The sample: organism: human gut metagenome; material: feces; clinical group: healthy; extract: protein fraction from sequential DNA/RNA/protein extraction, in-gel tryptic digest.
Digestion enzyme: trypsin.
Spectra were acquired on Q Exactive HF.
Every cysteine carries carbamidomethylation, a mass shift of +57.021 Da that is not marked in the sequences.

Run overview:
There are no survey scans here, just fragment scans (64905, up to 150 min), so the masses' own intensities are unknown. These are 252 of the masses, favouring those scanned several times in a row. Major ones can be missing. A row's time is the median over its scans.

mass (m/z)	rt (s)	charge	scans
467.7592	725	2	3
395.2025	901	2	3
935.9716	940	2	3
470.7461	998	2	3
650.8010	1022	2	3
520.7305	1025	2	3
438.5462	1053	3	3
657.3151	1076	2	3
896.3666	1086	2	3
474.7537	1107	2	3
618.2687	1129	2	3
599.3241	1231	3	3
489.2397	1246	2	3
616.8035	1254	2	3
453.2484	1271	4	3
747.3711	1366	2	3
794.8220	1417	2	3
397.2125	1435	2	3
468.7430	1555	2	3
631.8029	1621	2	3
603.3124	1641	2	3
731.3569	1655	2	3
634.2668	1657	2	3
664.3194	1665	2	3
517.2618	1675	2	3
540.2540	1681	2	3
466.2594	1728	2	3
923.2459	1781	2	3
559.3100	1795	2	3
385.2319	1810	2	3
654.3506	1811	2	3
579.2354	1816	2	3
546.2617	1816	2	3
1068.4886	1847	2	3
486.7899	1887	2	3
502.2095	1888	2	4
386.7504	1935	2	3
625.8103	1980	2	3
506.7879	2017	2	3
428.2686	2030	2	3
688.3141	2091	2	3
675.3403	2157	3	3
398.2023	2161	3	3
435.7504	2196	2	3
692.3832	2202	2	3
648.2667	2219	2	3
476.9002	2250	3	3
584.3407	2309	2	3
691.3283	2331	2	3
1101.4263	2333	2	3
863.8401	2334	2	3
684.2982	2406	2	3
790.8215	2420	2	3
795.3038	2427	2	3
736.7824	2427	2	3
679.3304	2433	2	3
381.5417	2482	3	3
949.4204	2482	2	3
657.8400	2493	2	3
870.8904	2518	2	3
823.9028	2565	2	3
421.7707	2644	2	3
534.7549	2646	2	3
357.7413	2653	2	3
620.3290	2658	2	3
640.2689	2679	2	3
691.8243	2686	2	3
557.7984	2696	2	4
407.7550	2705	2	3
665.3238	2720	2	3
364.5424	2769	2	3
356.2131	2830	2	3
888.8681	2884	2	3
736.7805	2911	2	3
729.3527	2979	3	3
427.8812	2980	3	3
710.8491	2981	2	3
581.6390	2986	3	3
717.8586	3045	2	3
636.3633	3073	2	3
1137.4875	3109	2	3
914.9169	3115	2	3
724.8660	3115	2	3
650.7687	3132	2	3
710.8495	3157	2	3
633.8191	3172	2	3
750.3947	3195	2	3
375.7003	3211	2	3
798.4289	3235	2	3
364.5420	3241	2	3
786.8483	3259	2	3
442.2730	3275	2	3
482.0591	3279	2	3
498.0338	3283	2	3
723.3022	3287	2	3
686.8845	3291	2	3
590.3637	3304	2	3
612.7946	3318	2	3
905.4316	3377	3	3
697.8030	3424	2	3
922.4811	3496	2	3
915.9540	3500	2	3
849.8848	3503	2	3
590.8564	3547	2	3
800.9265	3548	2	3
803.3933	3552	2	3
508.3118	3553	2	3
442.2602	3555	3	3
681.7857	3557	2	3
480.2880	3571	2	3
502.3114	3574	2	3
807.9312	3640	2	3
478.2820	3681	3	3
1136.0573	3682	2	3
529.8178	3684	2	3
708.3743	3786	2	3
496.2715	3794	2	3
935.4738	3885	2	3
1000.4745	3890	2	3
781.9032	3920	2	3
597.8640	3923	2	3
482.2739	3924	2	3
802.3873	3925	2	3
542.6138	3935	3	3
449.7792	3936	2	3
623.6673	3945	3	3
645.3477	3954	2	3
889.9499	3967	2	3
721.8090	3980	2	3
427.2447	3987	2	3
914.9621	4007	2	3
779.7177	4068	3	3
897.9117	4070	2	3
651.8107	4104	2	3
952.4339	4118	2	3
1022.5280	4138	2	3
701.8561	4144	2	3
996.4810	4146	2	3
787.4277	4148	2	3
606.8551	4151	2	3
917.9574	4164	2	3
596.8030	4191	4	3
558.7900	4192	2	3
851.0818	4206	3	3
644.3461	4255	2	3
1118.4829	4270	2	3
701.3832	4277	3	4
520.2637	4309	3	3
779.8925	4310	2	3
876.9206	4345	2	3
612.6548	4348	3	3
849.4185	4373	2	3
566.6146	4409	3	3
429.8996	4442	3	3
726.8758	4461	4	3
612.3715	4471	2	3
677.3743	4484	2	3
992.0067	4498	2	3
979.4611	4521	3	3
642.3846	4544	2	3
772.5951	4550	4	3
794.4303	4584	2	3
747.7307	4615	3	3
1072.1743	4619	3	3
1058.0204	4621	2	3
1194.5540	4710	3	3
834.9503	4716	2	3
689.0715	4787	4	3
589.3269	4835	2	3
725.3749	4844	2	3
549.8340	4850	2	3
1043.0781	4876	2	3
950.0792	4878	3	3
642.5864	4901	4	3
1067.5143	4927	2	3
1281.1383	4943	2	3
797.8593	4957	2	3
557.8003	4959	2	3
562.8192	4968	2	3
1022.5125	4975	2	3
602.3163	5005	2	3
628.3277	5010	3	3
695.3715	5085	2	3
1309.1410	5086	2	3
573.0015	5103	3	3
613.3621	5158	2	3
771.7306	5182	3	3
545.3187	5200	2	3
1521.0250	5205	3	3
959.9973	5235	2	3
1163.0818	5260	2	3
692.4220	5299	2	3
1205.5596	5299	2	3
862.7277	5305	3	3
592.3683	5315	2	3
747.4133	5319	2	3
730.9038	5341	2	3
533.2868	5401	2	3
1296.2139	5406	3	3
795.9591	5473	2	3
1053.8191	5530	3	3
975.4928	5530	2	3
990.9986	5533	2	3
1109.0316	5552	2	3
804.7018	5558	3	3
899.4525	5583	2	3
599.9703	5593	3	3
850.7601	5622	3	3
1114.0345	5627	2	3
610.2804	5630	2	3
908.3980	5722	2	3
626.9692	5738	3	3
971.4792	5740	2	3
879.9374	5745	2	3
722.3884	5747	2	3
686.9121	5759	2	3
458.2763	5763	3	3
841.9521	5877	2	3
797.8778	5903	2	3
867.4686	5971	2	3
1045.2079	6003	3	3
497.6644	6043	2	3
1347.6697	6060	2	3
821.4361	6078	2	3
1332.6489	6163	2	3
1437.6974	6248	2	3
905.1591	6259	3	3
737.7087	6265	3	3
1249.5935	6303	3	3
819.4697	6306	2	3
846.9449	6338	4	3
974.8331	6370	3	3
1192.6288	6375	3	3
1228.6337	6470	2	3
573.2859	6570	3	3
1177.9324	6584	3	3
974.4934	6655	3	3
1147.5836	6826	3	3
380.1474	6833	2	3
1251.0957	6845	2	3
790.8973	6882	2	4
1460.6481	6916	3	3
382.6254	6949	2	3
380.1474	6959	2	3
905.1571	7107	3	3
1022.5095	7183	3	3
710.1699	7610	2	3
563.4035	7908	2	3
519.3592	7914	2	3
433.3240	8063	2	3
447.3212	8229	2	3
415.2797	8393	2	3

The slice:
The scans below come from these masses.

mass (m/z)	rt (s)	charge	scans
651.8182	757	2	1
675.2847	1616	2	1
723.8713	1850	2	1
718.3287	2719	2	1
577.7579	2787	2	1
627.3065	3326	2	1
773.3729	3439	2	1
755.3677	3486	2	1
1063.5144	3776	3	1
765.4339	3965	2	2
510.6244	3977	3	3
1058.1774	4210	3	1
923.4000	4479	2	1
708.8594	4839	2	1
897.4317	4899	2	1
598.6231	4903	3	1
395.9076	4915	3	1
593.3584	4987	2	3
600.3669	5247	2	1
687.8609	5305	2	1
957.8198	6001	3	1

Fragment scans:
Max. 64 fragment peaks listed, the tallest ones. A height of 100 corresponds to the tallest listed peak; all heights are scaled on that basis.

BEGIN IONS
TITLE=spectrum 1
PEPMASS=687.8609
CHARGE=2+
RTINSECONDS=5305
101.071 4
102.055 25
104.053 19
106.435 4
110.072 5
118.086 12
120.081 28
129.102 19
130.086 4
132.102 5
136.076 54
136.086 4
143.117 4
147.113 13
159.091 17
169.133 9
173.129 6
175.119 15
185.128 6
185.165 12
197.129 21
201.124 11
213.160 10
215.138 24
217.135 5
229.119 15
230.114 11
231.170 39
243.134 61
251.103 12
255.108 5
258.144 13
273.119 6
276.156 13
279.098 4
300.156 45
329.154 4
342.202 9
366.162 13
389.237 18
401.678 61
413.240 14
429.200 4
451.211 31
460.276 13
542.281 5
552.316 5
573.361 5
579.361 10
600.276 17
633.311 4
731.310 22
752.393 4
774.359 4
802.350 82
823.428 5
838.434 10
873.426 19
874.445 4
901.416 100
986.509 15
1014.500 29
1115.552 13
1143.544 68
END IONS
Call: RGDAAEMAVLELV with an M+1 precursor (99%)
Annotated peaks:
102.06 → immonium E
104.05 → immonium M
118.09 → y1+
213.16 → y2-H2O+
215.14 → internal LE-CO
231.17 → y2+
243.13 → internal LE
329.15 → b3+
342.20 → y3-H2O+
366.16 → b7++
401.68 → b8++
413.24 → internal AVLE
451.21 → b9++
600.28 → b6+
731.31 → b7+
774.36 → a8+
802.35 → b8+
873.43 → a9+
901.42 → b9+
986.51 → a10+
1014.50 → b10+
1115.55 → a11+
1143.54 → b11+

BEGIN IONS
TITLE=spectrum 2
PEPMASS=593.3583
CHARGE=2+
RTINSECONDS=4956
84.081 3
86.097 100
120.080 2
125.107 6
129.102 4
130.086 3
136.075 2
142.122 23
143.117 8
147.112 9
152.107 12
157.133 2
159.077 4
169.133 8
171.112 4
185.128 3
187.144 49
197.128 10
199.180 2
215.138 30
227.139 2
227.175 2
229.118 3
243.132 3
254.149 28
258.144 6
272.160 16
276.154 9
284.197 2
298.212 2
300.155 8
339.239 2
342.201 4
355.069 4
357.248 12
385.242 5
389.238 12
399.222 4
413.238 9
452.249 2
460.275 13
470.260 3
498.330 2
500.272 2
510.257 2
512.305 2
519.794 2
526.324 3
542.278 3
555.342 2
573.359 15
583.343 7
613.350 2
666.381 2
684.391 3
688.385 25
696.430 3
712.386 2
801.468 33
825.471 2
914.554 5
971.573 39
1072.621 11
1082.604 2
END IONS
Call: LTGLLDLALEK (99%)
Annotated peaks:
84.08 → immonium K-NH3
86.10 → immonium L/I
129.10 → y1-H2O+
130.09 → y1-NH3+
143.12 → internal GL-CO
147.11 → y1+
157.13 → internal LA-CO
159.08 → internal TG
171.11 → internal GL
185.13 → internal LA
187.14 → a2+
197.13 → b2-H2O+
199.18 → internal LL-CO
215.14 → b2+
227.18 → internal LL
229.12 → internal LD
243.13 → internal LE
254.15 → b3-H2O+
258.14 → y2-H2O+
272.16 → b3+
276.15 → y2+
284.20 → internal GLL
298.21 → internal LAL
300.16 → internal DLA
342.20 → internal LLD
357.25 → a4+
385.24 → b4+
389.24 → y3+
399.22 → internal GLLD
413.24 → internal LDLA
460.28 → y4+
498.33 → b5+
555.34 → y5-H2O+
573.36 → y5+
613.35 → b6+
688.39 → y6+
801.47 → y7+
914.55 → y8+
971.57 → y9+
1072.62 → y10+

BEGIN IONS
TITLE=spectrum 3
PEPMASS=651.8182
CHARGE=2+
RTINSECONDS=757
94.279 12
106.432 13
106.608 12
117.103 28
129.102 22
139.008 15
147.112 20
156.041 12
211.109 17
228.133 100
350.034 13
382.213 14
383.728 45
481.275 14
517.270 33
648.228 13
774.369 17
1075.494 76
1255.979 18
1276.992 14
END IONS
Call: no peptide assigned

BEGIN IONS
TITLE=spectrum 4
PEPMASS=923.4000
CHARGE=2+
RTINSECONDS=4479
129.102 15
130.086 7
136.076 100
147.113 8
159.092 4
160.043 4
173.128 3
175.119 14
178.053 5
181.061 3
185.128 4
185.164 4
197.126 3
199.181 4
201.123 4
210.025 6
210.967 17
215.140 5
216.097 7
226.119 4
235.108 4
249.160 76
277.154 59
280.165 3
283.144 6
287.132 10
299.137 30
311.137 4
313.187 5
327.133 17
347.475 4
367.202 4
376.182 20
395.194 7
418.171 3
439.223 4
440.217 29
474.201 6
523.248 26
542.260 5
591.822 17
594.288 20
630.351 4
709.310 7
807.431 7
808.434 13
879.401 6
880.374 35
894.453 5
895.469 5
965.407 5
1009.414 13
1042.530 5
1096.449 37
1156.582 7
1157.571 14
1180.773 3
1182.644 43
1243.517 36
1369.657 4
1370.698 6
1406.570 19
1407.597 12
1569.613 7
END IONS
Call: YLYYFSEGNDAFGGDK (99%)
Annotated peaks:
129.10 → y1-H2O+
130.09 → y1-NH3+
136.08 → immonium Y
147.11 → y1+
235.11 → internal FS
249.16 → a2+
277.15 → b2+
283.14 → internal YF-CO
299.14 → internal YY-CO
311.14 → internal YF
327.13 → internal YY
376.18 → y4+
440.22 → b3+
474.20 → internal YYF
523.25 → y5+
594.29 → y6+
709.31 → y7+
880.37 → y9+
1009.41 → y10+
1096.45 → y11+
1243.52 → y12+
1406.57 → y13+

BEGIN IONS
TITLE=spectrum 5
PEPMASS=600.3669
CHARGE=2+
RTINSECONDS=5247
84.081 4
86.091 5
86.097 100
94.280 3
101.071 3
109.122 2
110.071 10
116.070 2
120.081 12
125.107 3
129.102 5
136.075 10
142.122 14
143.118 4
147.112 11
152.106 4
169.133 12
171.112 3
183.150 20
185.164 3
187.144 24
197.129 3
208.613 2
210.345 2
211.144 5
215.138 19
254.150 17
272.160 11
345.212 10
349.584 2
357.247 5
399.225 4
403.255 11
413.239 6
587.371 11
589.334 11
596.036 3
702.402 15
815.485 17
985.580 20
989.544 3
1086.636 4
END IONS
Against scan 2, this peptide measures about 14.02 Da heavier. Shared peaks include that scan's b2+, b3+ and y1+. Moved by the same mass: that scan's y3+ to 403.26, y5+ to 587.37, y6+ to 702.40, y7+ to 815.49, y9+ to 985.58.
Call: LTGLLDLALE(me)K (85%) / other (15%)
Annotated peaks:
84.08 → immonium K-NH3
86.10 → immonium L/I
129.10 → y1-H2O+
143.12 → internal GL-CO
147.11 → y1+
171.11 → internal GL
187.14 → a2+
197.13 → b2-H2O+
215.14 → b2+
254.15 → b3-H2O+
272.16 → b3+
399.23 → internal GLLD
403.26 → y3+
413.24 → internal LDLA
587.37 → y5+
702.40 → y6+
815.49 → y7+
985.58 → y9+
1086.64 → y10+

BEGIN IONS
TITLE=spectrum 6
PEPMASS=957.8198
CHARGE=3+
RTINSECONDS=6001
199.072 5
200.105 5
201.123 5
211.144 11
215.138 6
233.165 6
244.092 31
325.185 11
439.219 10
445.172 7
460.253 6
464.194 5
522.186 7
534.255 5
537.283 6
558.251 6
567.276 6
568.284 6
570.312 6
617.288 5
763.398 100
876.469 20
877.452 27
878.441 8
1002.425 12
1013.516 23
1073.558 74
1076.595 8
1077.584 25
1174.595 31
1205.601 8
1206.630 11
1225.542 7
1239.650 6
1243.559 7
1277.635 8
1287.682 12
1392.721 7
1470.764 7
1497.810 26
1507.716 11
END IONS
Call: GAALSQNDNMLQMPIITPVSAETWGVK (90%)
Annotated peaks:
200.11 → b3+
439.22 → y8++
537.28 → y10++
877.45 → y8+
1002.43 → b10+
1073.56 → y10+
1174.60 → y11+
1225.54 → b12-H2O+
1243.56 → b12+
1287.68 → y12+
1497.81 → y14+

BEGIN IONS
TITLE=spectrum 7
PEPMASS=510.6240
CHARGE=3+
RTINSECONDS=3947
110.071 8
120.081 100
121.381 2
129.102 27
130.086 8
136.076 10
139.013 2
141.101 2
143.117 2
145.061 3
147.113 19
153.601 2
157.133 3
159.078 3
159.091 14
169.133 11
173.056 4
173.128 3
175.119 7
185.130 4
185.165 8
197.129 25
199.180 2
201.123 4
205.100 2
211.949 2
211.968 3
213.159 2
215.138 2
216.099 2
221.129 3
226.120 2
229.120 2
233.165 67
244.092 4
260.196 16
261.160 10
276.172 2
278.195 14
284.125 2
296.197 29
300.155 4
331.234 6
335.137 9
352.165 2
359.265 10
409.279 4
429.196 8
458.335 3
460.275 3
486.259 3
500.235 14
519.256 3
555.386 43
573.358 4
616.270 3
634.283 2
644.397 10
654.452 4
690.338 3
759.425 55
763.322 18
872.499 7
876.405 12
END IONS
Call: DGAFKDEIVPVVIK (99%)
Annotated peaks:
120.08 → immonium F
129.10 → y1-H2O+
130.09 → y1-NH3+
145.06 → a2+
147.11 → y1+
169.13 → internal VP-CO
173.06 → b2+
185.17 → internal IV-CO
197.13 → internal VP
213.16 → internal IV
216.10 → a3+
244.09 → b3+
260.20 → y2+
276.17 → internal FK
278.20 → y5++
296.20 → internal VPV
359.27 → y3+
409.28 → internal IVPV
458.34 → y4+
486.26 → internal KDEI
519.26 → b5+
555.39 → y5+
616.27 → b6-H2O+
634.28 → b6+
654.45 → y6+
763.32 → b7+
876.41 → b8+

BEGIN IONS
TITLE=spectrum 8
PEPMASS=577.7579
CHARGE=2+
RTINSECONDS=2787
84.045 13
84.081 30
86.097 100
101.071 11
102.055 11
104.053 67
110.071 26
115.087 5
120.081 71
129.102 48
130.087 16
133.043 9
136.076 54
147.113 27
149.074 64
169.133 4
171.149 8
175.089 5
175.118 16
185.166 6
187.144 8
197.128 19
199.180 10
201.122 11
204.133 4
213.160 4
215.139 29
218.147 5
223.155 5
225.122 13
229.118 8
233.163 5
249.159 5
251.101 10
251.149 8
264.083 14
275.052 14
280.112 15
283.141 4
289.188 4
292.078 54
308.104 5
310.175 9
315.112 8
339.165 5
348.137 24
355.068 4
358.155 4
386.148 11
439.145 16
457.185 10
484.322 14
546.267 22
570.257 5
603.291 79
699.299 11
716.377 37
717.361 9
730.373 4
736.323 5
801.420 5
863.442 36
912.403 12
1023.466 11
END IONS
Call: MCFIGPCAAK (90%)
Annotated peaks:
84.08 → immonium K-NH3
86.10 → immonium L/I
104.05 → immonium M
120.08 → immonium F
129.10 → y1-H2O+
130.09 → y1-NH3+
133.04 → immonium C(cam)
147.11 → y1+
201.12 → y2-NH3+
218.15 → y2+
264.08 → a2+
280.11 → internal CF-CO
289.19 → y3+
292.08 → b2+
308.10 → internal CF
315.11 → internal GPC
386.15 → internal GPCA
439.15 → b3+
546.27 → y5+
603.29 → y6+
716.38 → y7+
863.44 → y8+
1023.47 → y9+

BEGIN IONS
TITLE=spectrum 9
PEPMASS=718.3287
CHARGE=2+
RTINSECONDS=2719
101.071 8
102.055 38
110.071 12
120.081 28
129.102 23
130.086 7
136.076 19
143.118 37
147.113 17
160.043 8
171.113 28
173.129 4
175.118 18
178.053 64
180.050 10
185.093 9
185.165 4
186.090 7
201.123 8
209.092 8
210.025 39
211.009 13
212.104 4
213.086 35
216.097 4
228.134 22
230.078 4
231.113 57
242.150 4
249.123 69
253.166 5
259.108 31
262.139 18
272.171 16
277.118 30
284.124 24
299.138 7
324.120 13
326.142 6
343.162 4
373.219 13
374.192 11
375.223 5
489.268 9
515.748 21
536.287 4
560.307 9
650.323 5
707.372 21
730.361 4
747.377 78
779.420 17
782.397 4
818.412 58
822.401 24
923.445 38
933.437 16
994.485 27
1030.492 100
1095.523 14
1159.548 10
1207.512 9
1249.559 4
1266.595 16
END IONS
Call: EFEPDAPNYTPR (99%)
Annotated peaks:
102.06 → a1+
120.08 → immonium F
136.08 → immonium Y
175.12 → y1+
185.09 → internal PD-CO
212.10 → internal PN
213.09 → internal PD
249.12 → a2+
259.11 → b2-H2O+
272.17 → y2+
277.12 → b2+
284.12 → internal PDA
373.22 → y3+
374.19 → y6++
515.75 → y9++
536.29 → y4+
650.32 → y5+
747.38 → y6+
818.41 → y7+
933.44 → y8+
1030.49 → y9+
1159.55 → y10+
Likely interfering peptide: VAGNTATDFANIDK (2+, m/z 718.86): y1+ 147.11, b2+ 171.11, b3+ 228.13, y2+ 262.14, y3+ 375.22, y4+ 489.27, y6+ 707.37, y7+ 822.40, y8+ 923.45, y9+ 994.49, y10+ 1095.52, y12+ 1266.60

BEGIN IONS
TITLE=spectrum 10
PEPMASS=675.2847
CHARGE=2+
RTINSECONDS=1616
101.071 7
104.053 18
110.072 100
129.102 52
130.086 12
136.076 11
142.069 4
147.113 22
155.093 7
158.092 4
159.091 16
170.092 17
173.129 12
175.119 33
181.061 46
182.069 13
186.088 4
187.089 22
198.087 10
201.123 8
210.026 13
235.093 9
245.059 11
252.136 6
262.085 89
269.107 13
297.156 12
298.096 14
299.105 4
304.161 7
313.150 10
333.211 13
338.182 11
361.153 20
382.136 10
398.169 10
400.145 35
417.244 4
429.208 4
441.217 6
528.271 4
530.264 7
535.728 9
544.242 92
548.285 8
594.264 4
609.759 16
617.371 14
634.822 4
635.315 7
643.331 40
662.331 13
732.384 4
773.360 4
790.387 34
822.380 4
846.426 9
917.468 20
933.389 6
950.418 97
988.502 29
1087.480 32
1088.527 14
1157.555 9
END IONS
Call: MMHCQNMLER (99%)
Annotated peaks:
101.07 → immonium Q
104.05 → immonium M
110.07 → immonium H
158.09 → y1-NH3+
175.12 → y1+
235.09 → a2+
269.11 → internal MH
298.10 → internal HC
304.16 → y2+
382.14 → b3-H2O+
400.15 → b3+
417.24 → y3+
535.73 → y8-NH3++
544.24 → y8++
548.29 → y4+
609.76 → y9++
662.33 → y5+
773.36 → y6-NH3+
790.39 → y6+
933.39 → y7-NH3+
950.42 → y7+
1087.48 → y8+
Likely interfering peptide: NM(ox)VAANDGNISVK (2+, m/z 674.83): y1+ 147.11, b2+ 262.09, y3+ 333.21, b3+ 361.15, y7+ 732.38, y8+ 846.43, y9+ 917.47, y10+ 988.50

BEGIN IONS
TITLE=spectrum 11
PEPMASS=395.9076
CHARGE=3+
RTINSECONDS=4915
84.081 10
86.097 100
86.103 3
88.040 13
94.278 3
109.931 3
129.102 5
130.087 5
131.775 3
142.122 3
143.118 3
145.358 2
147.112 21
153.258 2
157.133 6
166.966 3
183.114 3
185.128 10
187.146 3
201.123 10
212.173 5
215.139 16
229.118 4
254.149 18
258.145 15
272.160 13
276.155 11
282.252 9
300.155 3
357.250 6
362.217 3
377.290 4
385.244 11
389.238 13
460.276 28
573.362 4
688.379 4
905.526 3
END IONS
The same neutral mass as scan 2, at another charge. Recurring here: scan 2's b3+, b4+, y1+, y2+, y3+, y4+, y5+ and y6+.
Call: LTGLLDLALEK (99%)
Annotated peaks:
84.08 → immonium K-NH3
86.10 → immonium L/I
88.04 → immonium D
129.10 → y1-H2O+
130.09 → y1-NH3+
147.11 → y1+
157.13 → internal LA-CO
185.13 → internal LA
187.15 → a2+
201.12 → internal LD-CO
215.14 → b2+
229.12 → internal LD
254.15 → b3-H2O+
258.15 → y2-H2O+
272.16 → b3+
276.16 → y2+
300.16 → internal DLA
357.25 → a4+
385.24 → b4+
389.24 → y3+
460.28 → y4+
573.36 → y5+
688.38 → y6+

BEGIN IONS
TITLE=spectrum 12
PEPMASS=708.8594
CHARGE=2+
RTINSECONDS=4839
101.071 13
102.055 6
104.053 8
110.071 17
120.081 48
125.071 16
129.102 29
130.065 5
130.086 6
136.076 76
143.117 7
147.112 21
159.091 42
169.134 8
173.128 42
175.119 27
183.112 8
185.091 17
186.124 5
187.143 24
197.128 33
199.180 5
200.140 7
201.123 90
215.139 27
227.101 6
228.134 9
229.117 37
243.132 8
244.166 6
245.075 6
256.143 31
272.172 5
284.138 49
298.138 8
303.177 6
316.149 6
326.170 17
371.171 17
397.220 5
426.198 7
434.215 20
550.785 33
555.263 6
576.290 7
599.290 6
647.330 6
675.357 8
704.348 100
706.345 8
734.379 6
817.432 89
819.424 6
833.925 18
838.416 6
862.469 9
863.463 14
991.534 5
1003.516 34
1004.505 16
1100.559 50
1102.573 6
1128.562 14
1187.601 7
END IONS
Call: DISPWLGNVMQR with an M+1 precursor (99%)
Annotated peaks:
101.07 → immonium Q
104.05 → immonium M
159.09 → immonium W
175.12 → y1+
185.09 → internal SP
201.12 → a2+
229.12 → b2+
256.14 → internal PW-CO
284.14 → internal PW
298.14 → b3-H2O+
303.18 → y2+
316.15 → b3+
371.17 → internal SPW
397.22 → internal PWL
434.22 → y3+
550.79 → y9++
599.29 → b5+
647.33 → y5+
704.35 → y6+
817.43 → y7+
1003.52 → y8+
1100.56 → y9+
1187.60 → y10+

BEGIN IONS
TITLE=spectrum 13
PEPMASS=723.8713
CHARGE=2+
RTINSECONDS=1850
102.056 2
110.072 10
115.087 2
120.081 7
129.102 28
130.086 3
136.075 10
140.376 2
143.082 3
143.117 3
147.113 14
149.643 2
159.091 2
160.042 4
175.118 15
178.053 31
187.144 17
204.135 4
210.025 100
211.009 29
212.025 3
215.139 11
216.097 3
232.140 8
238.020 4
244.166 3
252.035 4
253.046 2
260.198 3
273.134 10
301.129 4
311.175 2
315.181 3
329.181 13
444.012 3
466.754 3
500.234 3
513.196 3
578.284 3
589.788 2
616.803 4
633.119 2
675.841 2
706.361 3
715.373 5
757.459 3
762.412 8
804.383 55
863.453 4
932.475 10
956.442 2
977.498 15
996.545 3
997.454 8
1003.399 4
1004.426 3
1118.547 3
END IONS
Call: TINWKPESTGTGR (99%)
Annotated peaks:
102.06 → immonium E
159.09 → immonium W
175.12 → y1+
187.14 → a2+
215.14 → b2+
216.10 → internal GTG
232.14 → y2+
315.18 → y3-H2O+
329.18 → b3+
578.28 → y6+
616.80 → y11++
804.38 → y8+
932.48 → y9+
1118.55 → y10+

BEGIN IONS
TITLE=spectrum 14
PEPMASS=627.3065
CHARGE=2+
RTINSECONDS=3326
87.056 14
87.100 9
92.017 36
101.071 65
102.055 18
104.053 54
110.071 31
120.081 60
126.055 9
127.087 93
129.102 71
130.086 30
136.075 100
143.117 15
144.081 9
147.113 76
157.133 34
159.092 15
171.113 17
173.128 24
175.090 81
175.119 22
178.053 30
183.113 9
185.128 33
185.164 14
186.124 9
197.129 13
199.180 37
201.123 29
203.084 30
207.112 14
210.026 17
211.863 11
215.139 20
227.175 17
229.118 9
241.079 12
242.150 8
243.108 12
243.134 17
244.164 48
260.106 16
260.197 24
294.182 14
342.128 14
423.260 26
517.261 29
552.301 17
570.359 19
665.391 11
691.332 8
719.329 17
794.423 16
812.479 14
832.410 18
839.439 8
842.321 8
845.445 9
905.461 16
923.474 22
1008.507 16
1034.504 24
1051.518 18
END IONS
Call: AMQEELEYLK (99%)
Annotated peaks:
101.07 → immonium Q
102.06 → immonium E
104.05 → immonium M
129.10 → y1-H2O+
130.09 → y1-NH3+
136.08 → immonium Y
147.11 → y1+
175.09 → a2+
203.08 → b2+
260.20 → y2+
423.26 → y3+
517.26 → y8-H2O++
552.30 → y4+
665.39 → y5+
794.42 → y6+
905.46 → y7-H2O+
923.47 → y7+
1034.50 → y8-NH3+
1051.52 → y8+

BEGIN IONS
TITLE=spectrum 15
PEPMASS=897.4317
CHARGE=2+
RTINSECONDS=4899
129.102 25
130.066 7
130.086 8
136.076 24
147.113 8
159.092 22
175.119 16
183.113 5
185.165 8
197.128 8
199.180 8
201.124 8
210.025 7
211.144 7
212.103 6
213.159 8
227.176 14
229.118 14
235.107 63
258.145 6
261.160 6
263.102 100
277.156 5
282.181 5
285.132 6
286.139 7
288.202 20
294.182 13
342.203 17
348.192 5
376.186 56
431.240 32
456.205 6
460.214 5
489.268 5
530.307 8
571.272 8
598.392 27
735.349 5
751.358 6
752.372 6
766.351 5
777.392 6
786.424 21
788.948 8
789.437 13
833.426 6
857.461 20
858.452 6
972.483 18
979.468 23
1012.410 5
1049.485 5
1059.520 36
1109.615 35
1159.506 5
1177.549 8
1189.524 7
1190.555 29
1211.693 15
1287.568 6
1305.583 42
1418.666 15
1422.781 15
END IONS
Call: DFLLDMSDAGAQVHFK (99%)
Annotated peaks:
129.10 → y1-H2O+
130.09 → y1-NH3+
147.11 → y1+
199.18 → internal LL-CO
201.12 → internal LD-CO
227.18 → internal LL
229.12 → internal LD
235.11 → a2+
261.16 → internal FL
263.10 → b2+
277.16 → y2-NH3+
285.13 → internal HF
294.18 → y2+
342.20 → internal LLD
348.19 → a3+
376.19 → b3+
431.24 → y3+
489.27 → b4+
530.31 → y4+
786.42 → y7+
857.46 → y8+
972.48 → y9+
1059.52 → y10+
1190.56 → y11+
1287.57 → y12-H2O+
1305.58 → y12+
1418.67 → y13+

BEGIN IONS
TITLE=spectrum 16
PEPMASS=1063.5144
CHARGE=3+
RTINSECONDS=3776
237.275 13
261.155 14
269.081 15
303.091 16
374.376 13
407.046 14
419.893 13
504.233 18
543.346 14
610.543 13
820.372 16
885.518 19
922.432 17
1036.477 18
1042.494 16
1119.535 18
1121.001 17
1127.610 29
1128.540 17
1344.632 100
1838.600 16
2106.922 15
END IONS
Call: KLTLNLGYSHPVEM(ox)EDPEGLESEVQDNK with an M+1 precursor (60%) / other (40%)
Annotated peaks:
261.16 → y2+
504.23 → y4+
885.52 → b8-H2O+
922.43 → b16++
1127.61 → b10+
1344.63 → y12+

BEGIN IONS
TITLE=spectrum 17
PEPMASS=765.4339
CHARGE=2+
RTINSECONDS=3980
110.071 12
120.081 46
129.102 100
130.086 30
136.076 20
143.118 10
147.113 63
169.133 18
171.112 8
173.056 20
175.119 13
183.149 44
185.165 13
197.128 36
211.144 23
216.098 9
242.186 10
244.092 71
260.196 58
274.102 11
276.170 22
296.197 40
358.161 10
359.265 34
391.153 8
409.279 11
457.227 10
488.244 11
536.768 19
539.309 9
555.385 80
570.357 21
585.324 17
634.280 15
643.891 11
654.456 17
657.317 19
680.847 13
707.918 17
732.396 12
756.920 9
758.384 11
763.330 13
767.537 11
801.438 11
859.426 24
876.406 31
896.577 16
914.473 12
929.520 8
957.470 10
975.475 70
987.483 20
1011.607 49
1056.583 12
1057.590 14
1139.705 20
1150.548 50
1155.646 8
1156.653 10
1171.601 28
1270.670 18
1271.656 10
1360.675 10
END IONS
The same neutral mass as scan 7, in a different charge state. Shared peaks include that scan's b6+, b7+, b8+, y1+, y2+, y3+, y5+ and y6+.
Call: DGAFKDEIVPVVIK (99%)
Annotated peaks:
120.08 → immonium F
129.10 → y1-H2O+
130.09 → y1-NH3+
147.11 → y1+
169.13 → internal VP-CO
173.06 → b2+
197.13 → internal VP
216.10 → a3+
242.19 → y2-H2O+
244.09 → b3+
260.20 → y2+
276.17 → internal FK
296.20 → internal VPV
358.16 → internal DEI
359.27 → y3+
409.28 → internal IVPV
457.23 → internal DEIV
488.24 → b9++
536.77 → b10++
555.39 → y5+
570.36 → y10++
634.28 → b6+
643.89 → y11++
654.46 → y6+
707.92 → y13++
756.92 → precursor-NH3++
763.33 → b7+
767.54 → y7+
876.41 → b8+
896.58 → y8+
957.47 → b9-H2O+
975.48 → b9+
1011.61 → y9+
1139.71 → y10+
1171.60 → b11+
1270.67 → b12+

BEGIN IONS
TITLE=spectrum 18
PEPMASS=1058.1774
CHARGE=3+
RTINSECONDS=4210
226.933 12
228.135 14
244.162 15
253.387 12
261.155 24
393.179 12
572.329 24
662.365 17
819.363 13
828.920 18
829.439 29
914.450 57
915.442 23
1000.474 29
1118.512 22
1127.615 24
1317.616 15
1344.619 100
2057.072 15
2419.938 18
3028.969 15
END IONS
Call: KLTLNLGYSHPVEMEDPEGLESEVQDNK with an M+1 precursor (60%) / other (40%)
Annotated peaks:
228.14 → internal LN
261.16 → y2+
662.37 → b12++
914.45 → b16++
1118.51 → y10+
1127.62 → b10+
1344.62 → y12+

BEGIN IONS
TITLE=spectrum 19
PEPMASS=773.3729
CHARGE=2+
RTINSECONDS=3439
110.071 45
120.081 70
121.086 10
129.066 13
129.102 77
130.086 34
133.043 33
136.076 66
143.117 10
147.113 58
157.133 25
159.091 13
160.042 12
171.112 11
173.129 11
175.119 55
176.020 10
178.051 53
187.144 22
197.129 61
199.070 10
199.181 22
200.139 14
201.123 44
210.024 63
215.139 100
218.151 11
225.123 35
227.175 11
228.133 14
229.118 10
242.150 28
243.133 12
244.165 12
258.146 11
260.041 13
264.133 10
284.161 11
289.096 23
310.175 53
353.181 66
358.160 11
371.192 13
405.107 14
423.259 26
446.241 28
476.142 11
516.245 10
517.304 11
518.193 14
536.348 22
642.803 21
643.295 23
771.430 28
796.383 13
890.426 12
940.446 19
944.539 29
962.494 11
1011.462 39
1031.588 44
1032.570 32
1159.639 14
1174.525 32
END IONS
Call: EIQYACDEIIYK with an M+1 precursor (99%)
Annotated peaks:
129.10 → y1-H2O+
130.09 → y1-NH3+
133.04 → immonium C(cam)
136.08 → immonium Y
147.11 → y1+
215.14 → a2+
225.12 → b2-H2O+
243.13 → b2+
310.18 → y2+
353.18 → b3-H2O+
358.16 → internal DEI
371.19 → b3+
405.11 → internal CDE
423.26 → y3+
476.14 → internal ACDE
516.25 → b4-H2O+
518.19 → internal CDEI
536.35 → y4+
642.80 → y10-H2O++
643.30 → y10-NH3++
940.45 → y7+
1174.53 → y9+

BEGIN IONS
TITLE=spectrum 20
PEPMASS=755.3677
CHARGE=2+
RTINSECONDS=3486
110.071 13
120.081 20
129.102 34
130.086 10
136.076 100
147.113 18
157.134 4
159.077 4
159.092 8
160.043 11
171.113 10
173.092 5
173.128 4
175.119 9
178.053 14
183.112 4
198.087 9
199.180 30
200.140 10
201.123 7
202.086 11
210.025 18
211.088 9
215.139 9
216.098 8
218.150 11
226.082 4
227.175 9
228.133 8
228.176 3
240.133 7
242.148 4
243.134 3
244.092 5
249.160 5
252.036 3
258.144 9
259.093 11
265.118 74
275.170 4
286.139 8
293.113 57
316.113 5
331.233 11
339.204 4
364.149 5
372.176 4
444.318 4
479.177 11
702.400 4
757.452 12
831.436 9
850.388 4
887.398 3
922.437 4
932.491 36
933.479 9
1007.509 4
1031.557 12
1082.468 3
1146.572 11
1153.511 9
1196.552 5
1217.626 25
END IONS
Call: YEADVTEEELLAK (99%)
Annotated peaks:
129.10 → y1-H2O+
130.09 → y1-NH3+
136.08 → immonium Y
147.11 → y1+
199.18 → internal LL-CO
200.14 → y2-H2O+
201.12 → y2-NH3+
215.14 → internal EL-CO
218.15 → y2+
227.18 → internal LL
243.13 → internal EL
259.09 → internal EE
265.12 → a2+
286.14 → internal ADV
293.11 → b2+
316.11 → internal EAD
331.23 → y3+
364.15 → b3+
372.18 → internal EEL
444.32 → y4+
479.18 → b4+
702.40 → y6+
831.44 → y7+
932.49 → y8+
1031.56 → y9+
1146.57 → y10+
1217.63 → y11+

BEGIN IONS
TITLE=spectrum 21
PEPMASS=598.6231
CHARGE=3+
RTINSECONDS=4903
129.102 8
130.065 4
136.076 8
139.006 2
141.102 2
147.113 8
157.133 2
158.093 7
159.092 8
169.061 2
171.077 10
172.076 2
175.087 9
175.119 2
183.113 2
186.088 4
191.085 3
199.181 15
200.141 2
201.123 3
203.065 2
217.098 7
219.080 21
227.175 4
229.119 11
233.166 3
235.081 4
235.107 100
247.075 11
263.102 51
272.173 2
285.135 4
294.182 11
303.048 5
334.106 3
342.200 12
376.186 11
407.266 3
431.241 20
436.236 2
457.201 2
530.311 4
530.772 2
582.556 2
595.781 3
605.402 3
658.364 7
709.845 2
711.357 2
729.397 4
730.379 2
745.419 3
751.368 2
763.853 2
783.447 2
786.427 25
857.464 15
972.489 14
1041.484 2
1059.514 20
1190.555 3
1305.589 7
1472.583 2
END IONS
The same neutral mass as scan 15, at another charge and at about the same time. Recurring here: scan 15's y3+, y4+, y7+, y8+, y9+, y10+, y11+ and y12+.
Call: DFLLDMSDAGAQVHFK (99%)
Annotated peaks:
129.10 → y1-H2O+
147.11 → y1+
191.09 → internal MS-CO
199.18 → internal LL-CO
201.12 → internal LD-CO
203.07 → internal SD
219.08 → internal MS
227.18 → internal LL
229.12 → internal LD
235.11 → a2+
247.08 → internal DM
263.10 → b2+
285.14 → internal HF
294.18 → y2+
334.11 → internal DMS
342.20 → internal LLD
376.19 → b3+
431.24 → y3+
530.31 → y4+
595.78 → y11++
658.36 → y5+
709.85 → y13++
729.40 → y6+
786.43 → y7+
857.46 → y8+
972.49 → y9+
1059.51 → y10+
1190.56 → y11+
1305.59 → y12+

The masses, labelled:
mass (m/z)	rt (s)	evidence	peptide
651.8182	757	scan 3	no label
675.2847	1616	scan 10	MMHCQNMLER
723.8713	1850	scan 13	TINWKPESTGTGR
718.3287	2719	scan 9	EFEPDAPNYTPR
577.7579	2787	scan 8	MCFIGPCAAK
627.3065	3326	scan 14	AMQEELEYLK
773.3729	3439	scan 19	EIQYACDEIIYK with an M+1 precursor
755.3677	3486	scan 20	YEADVTEEELLAK
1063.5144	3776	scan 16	KLTLNLGYSHPVEM(ox)EDPEGLESEVQDNK with an M+1 precursor (uncertain)
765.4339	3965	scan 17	DGAFKDEIVPVVIK
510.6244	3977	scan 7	DGAFKDEIVPVVIK
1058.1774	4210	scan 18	KLTLNLGYSHPVEMEDPEGLESEVQDNK with an M+1 precursor (uncertain)
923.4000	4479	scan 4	YLYYFSEGNDAFGGDK
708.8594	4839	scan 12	DISPWLGNVMQR with an M+1 precursor
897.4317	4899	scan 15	DFLLDMSDAGAQVHFK
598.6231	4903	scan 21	DFLLDMSDAGAQVHFK
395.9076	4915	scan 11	LTGLLDLALEK
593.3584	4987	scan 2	LTGLLDLALEK
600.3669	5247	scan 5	LTGLLDLALE(me)K
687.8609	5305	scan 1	RGDAAEMAVLELV with an M+1 precursor
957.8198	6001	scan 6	GAALSQNDNMLQMPIITPVSAETWGVK